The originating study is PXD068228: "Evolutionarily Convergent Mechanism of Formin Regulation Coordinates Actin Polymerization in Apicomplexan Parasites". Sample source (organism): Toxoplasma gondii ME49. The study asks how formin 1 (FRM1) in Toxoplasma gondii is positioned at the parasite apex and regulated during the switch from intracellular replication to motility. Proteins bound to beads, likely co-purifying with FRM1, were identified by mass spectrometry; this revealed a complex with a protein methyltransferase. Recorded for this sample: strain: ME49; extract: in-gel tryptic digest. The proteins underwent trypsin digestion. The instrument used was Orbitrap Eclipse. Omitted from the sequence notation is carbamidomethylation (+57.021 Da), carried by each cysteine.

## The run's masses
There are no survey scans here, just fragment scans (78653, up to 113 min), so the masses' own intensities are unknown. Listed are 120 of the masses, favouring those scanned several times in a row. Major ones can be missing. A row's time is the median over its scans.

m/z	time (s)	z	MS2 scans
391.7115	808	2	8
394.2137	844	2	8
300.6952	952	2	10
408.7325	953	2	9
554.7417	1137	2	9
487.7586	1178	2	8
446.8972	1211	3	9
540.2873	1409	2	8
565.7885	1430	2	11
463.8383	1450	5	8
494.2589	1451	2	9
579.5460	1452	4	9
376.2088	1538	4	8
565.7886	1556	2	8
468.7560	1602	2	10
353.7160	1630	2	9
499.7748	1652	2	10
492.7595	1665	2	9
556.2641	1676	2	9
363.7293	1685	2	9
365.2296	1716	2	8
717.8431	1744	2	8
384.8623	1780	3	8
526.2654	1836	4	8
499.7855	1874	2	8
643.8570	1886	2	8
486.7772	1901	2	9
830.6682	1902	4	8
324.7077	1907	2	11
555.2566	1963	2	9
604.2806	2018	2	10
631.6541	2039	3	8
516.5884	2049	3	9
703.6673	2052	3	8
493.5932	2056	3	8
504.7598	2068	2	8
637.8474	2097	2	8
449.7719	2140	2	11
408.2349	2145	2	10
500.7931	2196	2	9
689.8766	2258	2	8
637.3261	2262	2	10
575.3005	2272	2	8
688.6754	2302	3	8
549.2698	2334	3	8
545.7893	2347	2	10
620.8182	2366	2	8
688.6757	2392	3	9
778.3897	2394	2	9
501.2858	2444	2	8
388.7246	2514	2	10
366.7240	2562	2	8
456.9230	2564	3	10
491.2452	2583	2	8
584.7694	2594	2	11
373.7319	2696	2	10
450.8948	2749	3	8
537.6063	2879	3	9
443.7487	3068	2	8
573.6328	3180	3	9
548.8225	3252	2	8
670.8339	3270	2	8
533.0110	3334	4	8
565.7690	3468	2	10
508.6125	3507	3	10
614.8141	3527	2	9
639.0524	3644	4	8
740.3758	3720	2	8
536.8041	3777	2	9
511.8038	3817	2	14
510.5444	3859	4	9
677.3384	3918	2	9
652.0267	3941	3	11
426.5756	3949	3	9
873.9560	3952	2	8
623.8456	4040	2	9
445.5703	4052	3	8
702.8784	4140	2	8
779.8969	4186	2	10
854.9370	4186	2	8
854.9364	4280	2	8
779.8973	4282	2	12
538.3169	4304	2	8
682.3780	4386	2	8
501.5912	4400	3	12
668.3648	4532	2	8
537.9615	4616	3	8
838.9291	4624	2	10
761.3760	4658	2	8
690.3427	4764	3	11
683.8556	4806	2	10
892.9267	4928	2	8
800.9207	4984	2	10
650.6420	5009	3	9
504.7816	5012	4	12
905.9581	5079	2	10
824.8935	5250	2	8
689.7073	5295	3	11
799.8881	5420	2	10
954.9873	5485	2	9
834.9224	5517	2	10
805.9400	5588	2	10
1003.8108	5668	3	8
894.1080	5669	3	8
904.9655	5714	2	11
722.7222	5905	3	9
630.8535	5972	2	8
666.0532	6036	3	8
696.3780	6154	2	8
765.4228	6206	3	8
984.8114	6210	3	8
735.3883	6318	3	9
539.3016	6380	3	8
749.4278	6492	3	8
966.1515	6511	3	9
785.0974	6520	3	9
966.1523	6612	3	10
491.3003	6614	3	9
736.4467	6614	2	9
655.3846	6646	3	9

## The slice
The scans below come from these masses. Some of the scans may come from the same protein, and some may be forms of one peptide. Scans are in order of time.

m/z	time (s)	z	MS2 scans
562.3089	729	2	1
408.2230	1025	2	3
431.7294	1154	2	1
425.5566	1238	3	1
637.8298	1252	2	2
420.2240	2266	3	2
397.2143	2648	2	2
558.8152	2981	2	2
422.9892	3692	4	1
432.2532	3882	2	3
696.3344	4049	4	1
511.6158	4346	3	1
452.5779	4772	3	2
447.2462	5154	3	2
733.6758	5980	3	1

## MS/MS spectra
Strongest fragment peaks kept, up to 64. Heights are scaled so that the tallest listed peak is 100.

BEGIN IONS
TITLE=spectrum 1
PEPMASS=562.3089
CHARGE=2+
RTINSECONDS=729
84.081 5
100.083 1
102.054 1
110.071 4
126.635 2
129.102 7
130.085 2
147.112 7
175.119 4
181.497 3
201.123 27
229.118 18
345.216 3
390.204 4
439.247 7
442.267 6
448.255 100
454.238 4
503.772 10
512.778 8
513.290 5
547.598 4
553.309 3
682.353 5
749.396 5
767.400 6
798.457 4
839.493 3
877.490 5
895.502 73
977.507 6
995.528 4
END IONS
ID: VEPERAPPTK
Conf.: high, 99%
From: Myosin-B/C (O00936)
Assignments: {"immonium K-NH3": 84.081, "immonium E": 102.054, "y(1)-H2O": 129.102, "y(1)-NH3": 130.085, "y(1)": 147.112, "a(2)": 201.123, "b(2)": 229.118, "y(3)": 345.216, "b(7)++": 390.204, "y(8)-H2O++": 439.247, "y(4)": 442.267, "y(8)++": 448.255, "int(PERA)": 454.238, "y(9)-H2O++": 503.772, "y(9)++": 512.778, "p-H2O++": 553.309, "b(6)": 682.353, "y(8)-H2O": 877.490, "y(8)": 895.502, "b(9)": 977.507}

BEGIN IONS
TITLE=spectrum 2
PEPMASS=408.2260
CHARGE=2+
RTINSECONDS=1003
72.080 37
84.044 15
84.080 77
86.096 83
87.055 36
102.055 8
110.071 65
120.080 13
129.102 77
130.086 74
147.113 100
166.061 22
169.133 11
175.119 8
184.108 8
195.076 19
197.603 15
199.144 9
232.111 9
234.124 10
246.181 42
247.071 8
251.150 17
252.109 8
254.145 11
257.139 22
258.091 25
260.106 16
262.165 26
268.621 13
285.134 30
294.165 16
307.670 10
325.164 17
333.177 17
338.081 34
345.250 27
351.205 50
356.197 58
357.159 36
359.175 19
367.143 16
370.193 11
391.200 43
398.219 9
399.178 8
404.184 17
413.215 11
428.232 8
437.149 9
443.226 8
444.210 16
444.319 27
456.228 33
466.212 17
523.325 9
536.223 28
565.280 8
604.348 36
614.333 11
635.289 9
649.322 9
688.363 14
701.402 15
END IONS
ID: NPCVVVK
Conf.: high, 99%
From: Myosin-B/C (O00936)
Assignments: {"immonium V": 72.080, "immonium K-NH3": 84.080, "a(1)": 87.055, "y(1)-H2O": 129.102, "y(1)-NH3": 130.086, "y(1)": 147.113, "a(2)": 184.108, "b(2)-NH3": 195.076, "y(2)": 246.181, "y(5)-NH3++": 294.165, "y(3)": 345.250, "y(6)++": 351.205, "int(PCV)": 357.159, "int(CVV)": 359.175, "y(4)": 444.319, "int(PCVV)": 456.228, "y(5)": 604.348, "y(6)": 701.402}

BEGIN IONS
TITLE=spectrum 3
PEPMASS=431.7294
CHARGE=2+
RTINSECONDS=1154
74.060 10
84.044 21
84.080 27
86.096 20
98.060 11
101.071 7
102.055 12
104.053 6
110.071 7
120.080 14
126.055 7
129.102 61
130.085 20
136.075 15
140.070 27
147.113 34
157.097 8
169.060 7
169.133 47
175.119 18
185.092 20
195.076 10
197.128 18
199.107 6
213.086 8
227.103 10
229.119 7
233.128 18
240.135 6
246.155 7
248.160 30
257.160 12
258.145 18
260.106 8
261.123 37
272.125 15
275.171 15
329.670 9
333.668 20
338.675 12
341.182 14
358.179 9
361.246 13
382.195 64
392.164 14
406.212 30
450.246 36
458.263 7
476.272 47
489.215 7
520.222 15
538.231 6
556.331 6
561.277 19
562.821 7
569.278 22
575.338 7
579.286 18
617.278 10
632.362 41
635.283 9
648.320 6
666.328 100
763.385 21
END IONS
ID: VPPYMQK
Conf.: high, 99%
From: Myosin-B/C (O00936)
Assignments: {"immonium Q-NH3": 84.044, "immonium K-NH3": 84.080, "immonium Q": 101.071, "immonium M": 104.053, "y(1)-H2O": 129.102, "y(1)-NH3": 130.085, "immonium Y": 136.075, "y(1)": 147.113, "a(2)": 169.133, "b(2)": 197.128, "y(2)-H2O": 257.160, "y(2)-NH3": 258.145, "y(2)": 275.171, "y(5)++": 333.668, "int(PPY)": 358.179, "y(6)++": 382.195, "int(PYM)": 392.164, "y(3)": 406.212, "int(PPYM)": 489.215, "int(PYMQ)": 520.222, "y(4)": 569.278, "int(PPYMQ)": 617.278, "y(5)": 666.328, "y(6)": 763.385}

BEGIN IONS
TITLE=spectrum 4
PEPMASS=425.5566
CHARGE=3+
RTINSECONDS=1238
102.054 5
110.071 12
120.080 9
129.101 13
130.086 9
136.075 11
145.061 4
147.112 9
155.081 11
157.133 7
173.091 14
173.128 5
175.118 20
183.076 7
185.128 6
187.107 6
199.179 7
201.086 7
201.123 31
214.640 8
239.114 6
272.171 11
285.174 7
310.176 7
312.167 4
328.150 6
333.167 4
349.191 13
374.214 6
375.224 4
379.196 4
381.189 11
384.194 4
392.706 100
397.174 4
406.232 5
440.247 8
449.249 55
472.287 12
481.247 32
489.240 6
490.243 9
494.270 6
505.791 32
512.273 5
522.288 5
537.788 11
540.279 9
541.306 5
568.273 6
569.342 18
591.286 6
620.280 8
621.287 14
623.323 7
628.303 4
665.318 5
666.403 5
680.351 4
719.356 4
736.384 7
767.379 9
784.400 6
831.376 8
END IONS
ID: EALLSGM(+15.99)ERPR
Conf.: high, 99%
From: Myosin-B/C (O00936)
Assignments: {"a(1)": 102.054, "a(2)": 173.091, "y(1)": 175.118, "b(2)-H2O": 183.076, "b(2)": 201.086, "y(3)++": 214.640, "y(2)": 272.171, "y(6)-CH4SO++": 349.191, "y(6)++": 381.189, "y(8)-CH4SO++": 449.249, "y(8)++": 481.247, "y(9)-CH4SO++": 505.791, "y(9)++": 537.788, "y(7)-CH4SO": 784.400, "y(7)-NH3": 831.376}

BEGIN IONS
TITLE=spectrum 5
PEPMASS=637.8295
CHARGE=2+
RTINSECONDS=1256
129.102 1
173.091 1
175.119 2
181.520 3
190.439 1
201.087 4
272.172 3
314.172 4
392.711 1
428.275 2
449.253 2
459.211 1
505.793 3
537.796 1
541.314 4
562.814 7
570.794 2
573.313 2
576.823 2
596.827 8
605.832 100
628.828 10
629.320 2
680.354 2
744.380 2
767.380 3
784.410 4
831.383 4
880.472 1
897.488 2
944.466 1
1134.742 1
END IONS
The same neutral mass as scan 4, at another charge and at about the same time. The peaks in common include scan 4's b(2), y(1), y(2) and y(9)++.
ID: EALLSGM(+15.99)ERPR
Conf.: high, 99%
From: Myosin-B/C (O00936)
Assignments: {"a(2)": 173.091, "y(1)": 175.119, "b(2)": 201.087, "y(2)": 272.172, "b(3)": 314.172, "y(3)": 428.275, "y(9)-CH4SO++": 505.793, "y(9)++": 537.796, "y(10)-CH4SO++": 541.314, "y(10)++": 573.313, "p-CH4SO++": 605.832, "p-H2O++": 628.828, "p-NH3++": 629.320, "y(7)-CH4SO": 784.410, "y(7)-NH3": 831.383, "y(8)-CH4SO": 897.488, "y(8)-NH3": 944.466}

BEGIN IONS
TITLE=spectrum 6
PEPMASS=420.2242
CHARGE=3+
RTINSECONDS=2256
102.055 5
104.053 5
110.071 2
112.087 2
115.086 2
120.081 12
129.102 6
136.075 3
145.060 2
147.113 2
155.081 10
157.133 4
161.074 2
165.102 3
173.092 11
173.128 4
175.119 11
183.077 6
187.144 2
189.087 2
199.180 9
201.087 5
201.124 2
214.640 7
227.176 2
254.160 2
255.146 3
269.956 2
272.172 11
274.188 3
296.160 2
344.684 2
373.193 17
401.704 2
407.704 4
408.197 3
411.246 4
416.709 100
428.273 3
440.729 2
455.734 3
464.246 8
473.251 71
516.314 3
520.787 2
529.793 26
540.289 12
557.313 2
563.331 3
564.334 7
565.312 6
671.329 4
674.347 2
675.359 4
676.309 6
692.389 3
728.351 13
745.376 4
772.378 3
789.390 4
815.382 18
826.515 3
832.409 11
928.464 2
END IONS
Relative to scan 5, the neutral mass is about 15.99 Da lighter. Recurring here: that scan's b(2), y(1), y(2) and y(3). Shifted by that mass, divided by the ion's charge: that scan's y(9)++ to 529.793, y(10)++ to 565.312.
ID: EALLSGMERPR
Conf.: high, 99%
From: Myosin-B/C (O00936)
Assignments: {"a(1)": 102.055, "immonium M": 104.053, "immonium R-NH3": 112.087, "int(SG)": 145.060, "a(2)": 173.092, "int(LS-CO)": 173.128, "y(1)": 175.119, "b(2)-H2O": 183.077, "int(LL-CO)": 199.180, "b(2)": 201.087, "int(LS)": 201.124, "y(3)++": 214.640, "int(LL)": 227.176, "y(2)-H2O": 254.160, "y(2)-NH3": 255.146, "y(2)": 272.172, "b(3)-H2O": 296.160, "y(5)++": 344.684, "y(6)++": 373.193, "y(7)-H2O++": 407.704, "y(7)-NH3++": 408.197, "y(3)-NH3": 411.246, "y(7)++": 416.709, "y(3)": 428.273, "y(8)-H2O++": 464.246, "y(8)++": 473.251, "y(9)-H2O++": 520.787, "y(9)++": 529.793, "y(4)-NH3": 540.289, "y(4)": 557.313, "y(10)++": 565.312, "y(5)-NH3": 671.329, "y(6)-NH3": 728.351, "y(6)": 745.376, "y(7)-NH3": 815.382, "y(7)": 832.409, "y(8)-NH3": 928.464}

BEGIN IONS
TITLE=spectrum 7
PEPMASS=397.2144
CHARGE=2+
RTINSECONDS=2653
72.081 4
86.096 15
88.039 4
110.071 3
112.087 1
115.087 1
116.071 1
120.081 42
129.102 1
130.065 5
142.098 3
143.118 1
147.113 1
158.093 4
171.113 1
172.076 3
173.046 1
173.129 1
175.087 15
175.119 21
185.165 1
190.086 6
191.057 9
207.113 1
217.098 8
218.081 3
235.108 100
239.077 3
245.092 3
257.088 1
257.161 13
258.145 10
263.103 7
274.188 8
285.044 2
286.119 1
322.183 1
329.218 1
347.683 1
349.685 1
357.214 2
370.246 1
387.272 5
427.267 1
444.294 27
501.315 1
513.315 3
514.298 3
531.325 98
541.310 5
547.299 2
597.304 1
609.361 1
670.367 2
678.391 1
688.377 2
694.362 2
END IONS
ID: DFSGIVR
Conf.: high, 98%
From: Myosin-B/C (O00936)
Assignments: {"immonium V": 72.081, "immonium L/I": 86.096, "a(1)": 88.039, "immonium R-NH3": 112.087, "immonium F": 120.081, "int(GI-CO)": 143.118, "y(1)-NH3": 158.093, "int(GI)": 171.113, "y(1)": 175.119, "a(2)": 235.108, "b(2)-H2O": 245.092, "y(2)-NH3": 257.161, "int(SGI)": 258.145, "b(2)": 263.103, "y(2)": 274.188, "int(SGIV)": 357.214, "y(3)-NH3": 370.246, "y(3)": 387.272, "y(4)-NH3": 427.267, "y(4)": 444.294, "y(5)-H2O": 513.315, "y(5)-NH3": 514.298, "y(5)": 531.325, "y(6)": 678.391}

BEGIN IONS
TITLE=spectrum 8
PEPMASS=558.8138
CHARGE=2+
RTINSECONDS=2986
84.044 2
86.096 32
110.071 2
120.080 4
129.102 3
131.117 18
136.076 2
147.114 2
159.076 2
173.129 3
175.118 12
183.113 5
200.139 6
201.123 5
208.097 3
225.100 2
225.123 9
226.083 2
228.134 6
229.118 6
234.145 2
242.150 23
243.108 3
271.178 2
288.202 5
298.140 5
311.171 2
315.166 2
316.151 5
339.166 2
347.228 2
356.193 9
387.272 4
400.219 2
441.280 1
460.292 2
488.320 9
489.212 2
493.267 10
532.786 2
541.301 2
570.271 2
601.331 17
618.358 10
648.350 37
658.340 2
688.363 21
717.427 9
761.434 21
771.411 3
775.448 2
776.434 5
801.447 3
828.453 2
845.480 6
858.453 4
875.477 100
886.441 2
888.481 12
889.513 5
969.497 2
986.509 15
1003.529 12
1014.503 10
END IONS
ID: LQNICTVIR
Conf.: high, 99%
From: Myosin-B/C (O00936)
Assignments: {"immonium Q-NH3": 84.044, "immonium L/I": 86.096, "int(TV-CO)": 173.129, "y(1)": 175.118, "int(TV-H2O)": 183.113, "int(NI-CO)": 200.139, "int(TV)": 201.123, "b(2)-NH3": 225.123, "int(NI)": 228.134, "b(2)": 242.150, "int(QN)": 243.108, "y(2)-NH3": 271.178, "y(2)": 288.202, "b(3)-NH3": 339.166, "b(3)": 356.193, "y(3)": 387.272, "y(4)": 488.320, "int(NICT)": 489.212, "y(8)-H2O++": 493.267, "y(5)": 648.350, "y(6)": 761.434, "y(7)-NH3": 858.453, "y(7)": 875.477, "y(8)-NH3": 986.509, "y(8)": 1003.529}

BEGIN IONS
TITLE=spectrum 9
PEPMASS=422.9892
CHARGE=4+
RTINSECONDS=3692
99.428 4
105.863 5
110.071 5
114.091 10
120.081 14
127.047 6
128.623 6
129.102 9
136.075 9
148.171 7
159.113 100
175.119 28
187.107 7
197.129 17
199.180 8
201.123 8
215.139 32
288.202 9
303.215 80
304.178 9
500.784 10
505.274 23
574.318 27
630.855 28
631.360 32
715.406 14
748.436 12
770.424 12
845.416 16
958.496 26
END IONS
ID: SVELLFREPLSDKR
Conf.: high, 99%
From: Myosin-B/C (O00936)
Assignments: {"immonium F": 120.081, "a(2)": 159.113, "y(1)": 175.119, "b(2)": 187.107, "int(LS)": 201.123, "y(2)": 303.215, "int(FR)": 304.178, "y(8)++": 500.784, "y(4)": 505.274, "y(9)++": 574.318, "y(10)++": 630.855, "y(10)++ iso1": 631.360, "y(6)": 715.406}

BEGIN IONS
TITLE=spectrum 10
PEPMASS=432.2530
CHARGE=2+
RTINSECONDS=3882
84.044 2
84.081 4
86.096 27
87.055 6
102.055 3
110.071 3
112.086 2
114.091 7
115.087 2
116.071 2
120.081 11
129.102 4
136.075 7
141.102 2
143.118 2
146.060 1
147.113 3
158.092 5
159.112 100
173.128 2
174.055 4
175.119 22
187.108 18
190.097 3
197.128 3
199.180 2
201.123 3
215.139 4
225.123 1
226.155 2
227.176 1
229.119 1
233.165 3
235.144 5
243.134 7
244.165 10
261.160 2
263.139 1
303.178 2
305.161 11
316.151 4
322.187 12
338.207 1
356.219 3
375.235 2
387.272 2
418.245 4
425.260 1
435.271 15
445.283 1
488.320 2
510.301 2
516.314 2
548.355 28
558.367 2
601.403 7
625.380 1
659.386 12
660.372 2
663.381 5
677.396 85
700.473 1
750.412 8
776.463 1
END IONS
ID: SVELLFR
Conf.: high, 99%
From: Myosin-B/C (O00936)
Assignments: {"immonium E-H2O": 84.044, "immonium L/I": 86.096, "immonium E": 102.055, "immonium R-NH3": 112.086, "immonium F": 120.081, "y(1)-NH3": 158.092, "a(2)": 159.112, "y(1)": 175.119, "b(2)": 187.108, "int(LL-CO)": 199.180, "int(VE-CO)": 201.123, "int(EL-CO)": 215.139, "int(EL-H2O)": 225.123, "int(LL)": 227.176, "int(VE)": 229.119, "int(LF-CO)": 233.165, "int(EL)": 243.134, "int(LF)": 261.160, "y(2)-NH3": 305.161, "b(3)": 316.151, "y(2)": 322.187, "int(ELL-H2O)": 338.207, "int(ELL)": 356.219, "y(3)-NH3": 418.245, "y(3)": 435.271, "y(4)": 548.355, "y(5)-H2O": 659.386, "y(5)-NH3": 660.372, "y(5)": 677.396, "y(6)": 776.463}

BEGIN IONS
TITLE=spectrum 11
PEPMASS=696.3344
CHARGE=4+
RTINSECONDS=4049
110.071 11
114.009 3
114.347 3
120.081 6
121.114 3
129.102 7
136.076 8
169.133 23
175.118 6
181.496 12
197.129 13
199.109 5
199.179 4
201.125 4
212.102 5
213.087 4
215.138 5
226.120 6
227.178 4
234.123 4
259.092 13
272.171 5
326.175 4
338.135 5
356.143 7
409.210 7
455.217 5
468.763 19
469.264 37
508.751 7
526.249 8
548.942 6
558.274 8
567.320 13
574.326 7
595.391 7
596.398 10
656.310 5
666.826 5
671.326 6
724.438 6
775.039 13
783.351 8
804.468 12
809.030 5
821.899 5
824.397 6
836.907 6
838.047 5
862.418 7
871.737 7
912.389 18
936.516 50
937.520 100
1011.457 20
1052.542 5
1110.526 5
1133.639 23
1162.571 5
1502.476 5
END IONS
ID: TPNFGMAATHIHGSLHVVEQEGMYR
Conf.: fairly high, 90%
From: Myosin-B/C (O00936)
Assignments: {"immonium H": 110.071, "immonium F": 120.081, "immonium Y": 136.076, "y(1)": 175.118, "b(2)": 199.109, "y(4)": 526.249, "b(16)+++": 558.274, "y(21)+++": 775.039, "y(6)": 783.351, "b(16)++": 836.907, "y(7)": 912.389, "y(8)": 1011.457, "y(9)": 1110.526}
Probable second peptide in the scan: EEPVPDEPLPLR (2+), giving b(2) 259.092, b(4) 455.217, y(5) 595.391, y(6) 724.438, y(8) 936.516

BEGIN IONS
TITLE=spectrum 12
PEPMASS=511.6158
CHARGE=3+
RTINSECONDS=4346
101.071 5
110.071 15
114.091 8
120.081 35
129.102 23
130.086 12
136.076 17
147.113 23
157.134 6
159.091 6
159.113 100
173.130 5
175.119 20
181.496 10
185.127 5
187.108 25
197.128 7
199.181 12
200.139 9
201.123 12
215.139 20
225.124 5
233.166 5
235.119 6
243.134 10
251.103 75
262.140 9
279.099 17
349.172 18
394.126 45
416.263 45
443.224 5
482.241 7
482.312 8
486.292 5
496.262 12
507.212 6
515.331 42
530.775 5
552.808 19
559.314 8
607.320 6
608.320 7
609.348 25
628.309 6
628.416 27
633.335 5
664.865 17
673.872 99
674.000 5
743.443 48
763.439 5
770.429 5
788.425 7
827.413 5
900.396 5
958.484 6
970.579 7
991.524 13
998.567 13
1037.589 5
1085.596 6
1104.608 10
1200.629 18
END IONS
Compared with scan 9, this peptide measures about 156.10 Da lighter. Shared peaks include that scan's b(2). Moved by the same mass, divided by the ion's charge: that scan's y(2) to 147.113 (y(1) here), y(4) to 349.172 (y(3) here), y(6) to 559.314 (y(5) here), y(9)++ to 496.262 (y(8)++ here), y(10)++ to 552.808 (y(9)++ here).
ID: SVELLFREPLSDK
Conf.: high, 99%
From: Myosin-B/C (O00936)
Assignments: {"immonium F": 120.081, "y(1)-H2O": 129.102, "y(1)-NH3": 130.086, "y(1)": 147.113, "a(2)": 159.113, "b(2)": 187.108, "y(2)": 262.140, "y(3)": 349.172, "y(8)++": 496.262, "y(9)++": 552.808, "y(5)": 559.314, "y(10)++": 609.348, "y(11)-H2O++": 664.865, "y(11)++": 673.872, "y(8)": 991.524, "y(9)": 1104.608}

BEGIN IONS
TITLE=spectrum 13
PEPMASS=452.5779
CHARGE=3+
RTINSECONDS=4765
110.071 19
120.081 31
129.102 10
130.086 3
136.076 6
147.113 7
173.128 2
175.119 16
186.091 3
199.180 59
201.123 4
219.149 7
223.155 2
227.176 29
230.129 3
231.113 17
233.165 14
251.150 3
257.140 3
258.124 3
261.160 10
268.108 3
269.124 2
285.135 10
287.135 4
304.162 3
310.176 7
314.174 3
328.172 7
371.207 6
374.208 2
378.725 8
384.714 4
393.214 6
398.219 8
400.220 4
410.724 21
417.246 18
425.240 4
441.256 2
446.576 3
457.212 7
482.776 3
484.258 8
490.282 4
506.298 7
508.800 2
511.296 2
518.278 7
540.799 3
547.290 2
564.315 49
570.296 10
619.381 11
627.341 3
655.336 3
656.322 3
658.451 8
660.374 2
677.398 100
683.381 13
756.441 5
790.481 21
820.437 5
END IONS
ID: QFLFHLIM(+15.99)YK
Conf.: high, 99%
From: Myosin-B/C (O00936)
Assignments: {"immonium H": 110.071, "immonium F": 120.081, "y(1)-H2O": 129.102, "y(1)-NH3": 130.086, "immonium Y": 136.076, "y(1)": 147.113, "b(2)-H2O": 258.124, "y(2)": 310.176, "b(5)-H2O++": 328.172, "b(3)-H2O": 371.207, "int(LIM(+15.99))": 374.208, "y(6)-CH4SO++": 378.725, "b(6)-H2O++": 384.714, "y(3)-CH4SO": 393.214, "int(LFH)": 398.219, "y(6)++": 410.724, "b(7)-H2O++": 441.256, "p-H2O+++": 446.576, "y(3)": 457.212, "y(7)++": 484.258, "y(4)-CH4SO": 506.298, "y(8)-CH4SO++": 508.800, "b(4)-H2O": 518.278, "y(8)++": 540.799, "y(4)": 570.296, "y(5)-CH4SO": 619.381, "b(5)-H2O": 655.336, "b(5)-NH3": 656.322, "y(5)": 683.381, "y(6)-CH4SO": 756.441, "y(6)": 820.437}
Probable second peptide in the scan: LLLFIER (2+), giving y(1) 175.119, b(2) 227.176, y(2) 304.162, y(3) 417.246, y(4) 564.315, y(5) 677.398, y(6) 790.481

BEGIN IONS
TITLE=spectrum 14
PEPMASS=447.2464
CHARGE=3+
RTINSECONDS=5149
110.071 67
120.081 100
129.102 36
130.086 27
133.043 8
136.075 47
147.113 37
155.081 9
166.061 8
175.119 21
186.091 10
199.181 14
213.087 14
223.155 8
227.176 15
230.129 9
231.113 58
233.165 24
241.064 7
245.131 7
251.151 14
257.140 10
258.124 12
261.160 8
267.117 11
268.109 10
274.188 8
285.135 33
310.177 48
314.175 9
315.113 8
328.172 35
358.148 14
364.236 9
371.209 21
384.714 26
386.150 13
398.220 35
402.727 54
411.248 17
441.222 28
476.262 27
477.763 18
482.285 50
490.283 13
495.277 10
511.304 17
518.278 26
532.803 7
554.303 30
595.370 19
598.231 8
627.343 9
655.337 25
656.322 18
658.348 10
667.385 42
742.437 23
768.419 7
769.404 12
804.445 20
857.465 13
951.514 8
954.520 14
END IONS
Against scan 13, the neutral mass is about 15.99 Da lighter. Shared peaks include scan 13's y(1) and y(2). Shifted by that mass, divided by the ion's charge: that scan's y(3) to 441.222, y(4) to 554.303, y(5) to 667.385, y(6) to 804.445, y(6)++ to 402.727.
ID: QFLFHLIMYK
Conf.: high, 99%
From: Myosin-B/C (O00936)
Assignments: {"immonium H": 110.071, "immonium F": 120.081, "y(1)-H2O": 129.102, "y(1)-NH3": 130.086, "immonium Y": 136.075, "y(1)": 147.113, "int(LI-CO)": 199.181, "int(HL-CO)": 223.155, "int(LI)": 227.176, "int(FL-CO)": 233.165, "int(IM)": 245.131, "int(HL)": 251.151, "int(FH-CO)": 257.140, "b(2)-H2O": 258.124, "int(FL)": 261.160, "int(FH)": 285.135, "y(2)": 310.177, "b(5)-H2O++": 328.172, "int(HLI)": 364.236, "b(3)-H2O": 371.209, "b(6)-H2O++": 384.714, "int(LFH)": 398.220, "y(6)++": 402.727, "y(3)": 441.222, "y(7)++": 476.262, "int(HLIM)": 495.277, "int(LFHL)": 511.304, "b(4)-H2O": 518.278, "y(8)++": 532.803, "y(4)": 554.303, "b(5)-H2O": 655.337, "b(5)-NH3": 656.322, "y(5)": 667.385, "b(6)-H2O": 768.419, "b(6)-NH3": 769.404, "y(6)": 804.445, "y(7)": 951.514}

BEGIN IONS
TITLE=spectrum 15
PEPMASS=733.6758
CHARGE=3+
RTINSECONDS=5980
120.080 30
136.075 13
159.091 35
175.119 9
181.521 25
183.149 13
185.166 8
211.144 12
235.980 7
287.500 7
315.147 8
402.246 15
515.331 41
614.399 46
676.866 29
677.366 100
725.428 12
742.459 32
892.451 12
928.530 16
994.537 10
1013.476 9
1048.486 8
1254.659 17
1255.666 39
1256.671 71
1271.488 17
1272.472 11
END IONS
ID: NDM(+15.99)DQHYGFFWQVIINR
Conf.: fairly high, 90%
From: Myosin-B/C (O00936)
Assignments: {"immonium F": 120.080, "immonium Y": 136.075, "immonium W": 159.091, "y(1)": 175.119, "int(WQ)": 315.147, "y(3)": 402.246, "y(4)": 515.331, "y(5)": 614.399, "y(6)-NH3": 725.428, "y(6)": 742.459, "y(7)": 928.530, "b(10)": 1271.488}

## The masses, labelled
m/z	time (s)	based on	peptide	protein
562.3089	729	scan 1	VEPERAPPTK	Myosin-B/C (O00936)
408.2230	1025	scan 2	NPCVVVK	Myosin-B/C (O00936)
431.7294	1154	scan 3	VPPYMQK	Myosin-B/C (O00936)
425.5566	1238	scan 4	EALLSGM(+15.99)ERPR	Myosin-B/C (O00936)
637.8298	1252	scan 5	EALLSGM(+15.99)ERPR	Myosin-B/C (O00936)
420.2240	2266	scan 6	EALLSGMERPR	Myosin-B/C (O00936)
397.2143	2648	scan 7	DFSGIVR	Myosin-B/C (O00936)
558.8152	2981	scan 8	LQNICTVIR	Myosin-B/C (O00936)
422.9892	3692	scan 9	SVELLFREPLSDKR	Myosin-B/C (O00936)
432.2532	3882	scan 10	SVELLFR	Myosin-B/C (O00936)
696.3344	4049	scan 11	TPNFGMAATHIHGSLHVVEQEGMYR	Myosin-B/C (O00936)
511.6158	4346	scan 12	SVELLFREPLSDK	Myosin-B/C (O00936)
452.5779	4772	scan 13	QFLFHLIM(+15.99)YK	Myosin-B/C (O00936)
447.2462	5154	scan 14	QFLFHLIMYK	Myosin-B/C (O00936)
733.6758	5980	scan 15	NDM(+15.99)DQHYGFFWQVIINR	Myosin-B/C (O00936)

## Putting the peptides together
- Scans 1, 2, 3, 4, 5, 6, 7, 8, 9, 10, 11, 12, 13, 14 and 15: 12 peptides of Myosin-B/C (O00936). These scans cover residues 837-854, 857-866, 946-1010, 1014-1023, 1050-1056 and 1062-1068 of its 1171 residues.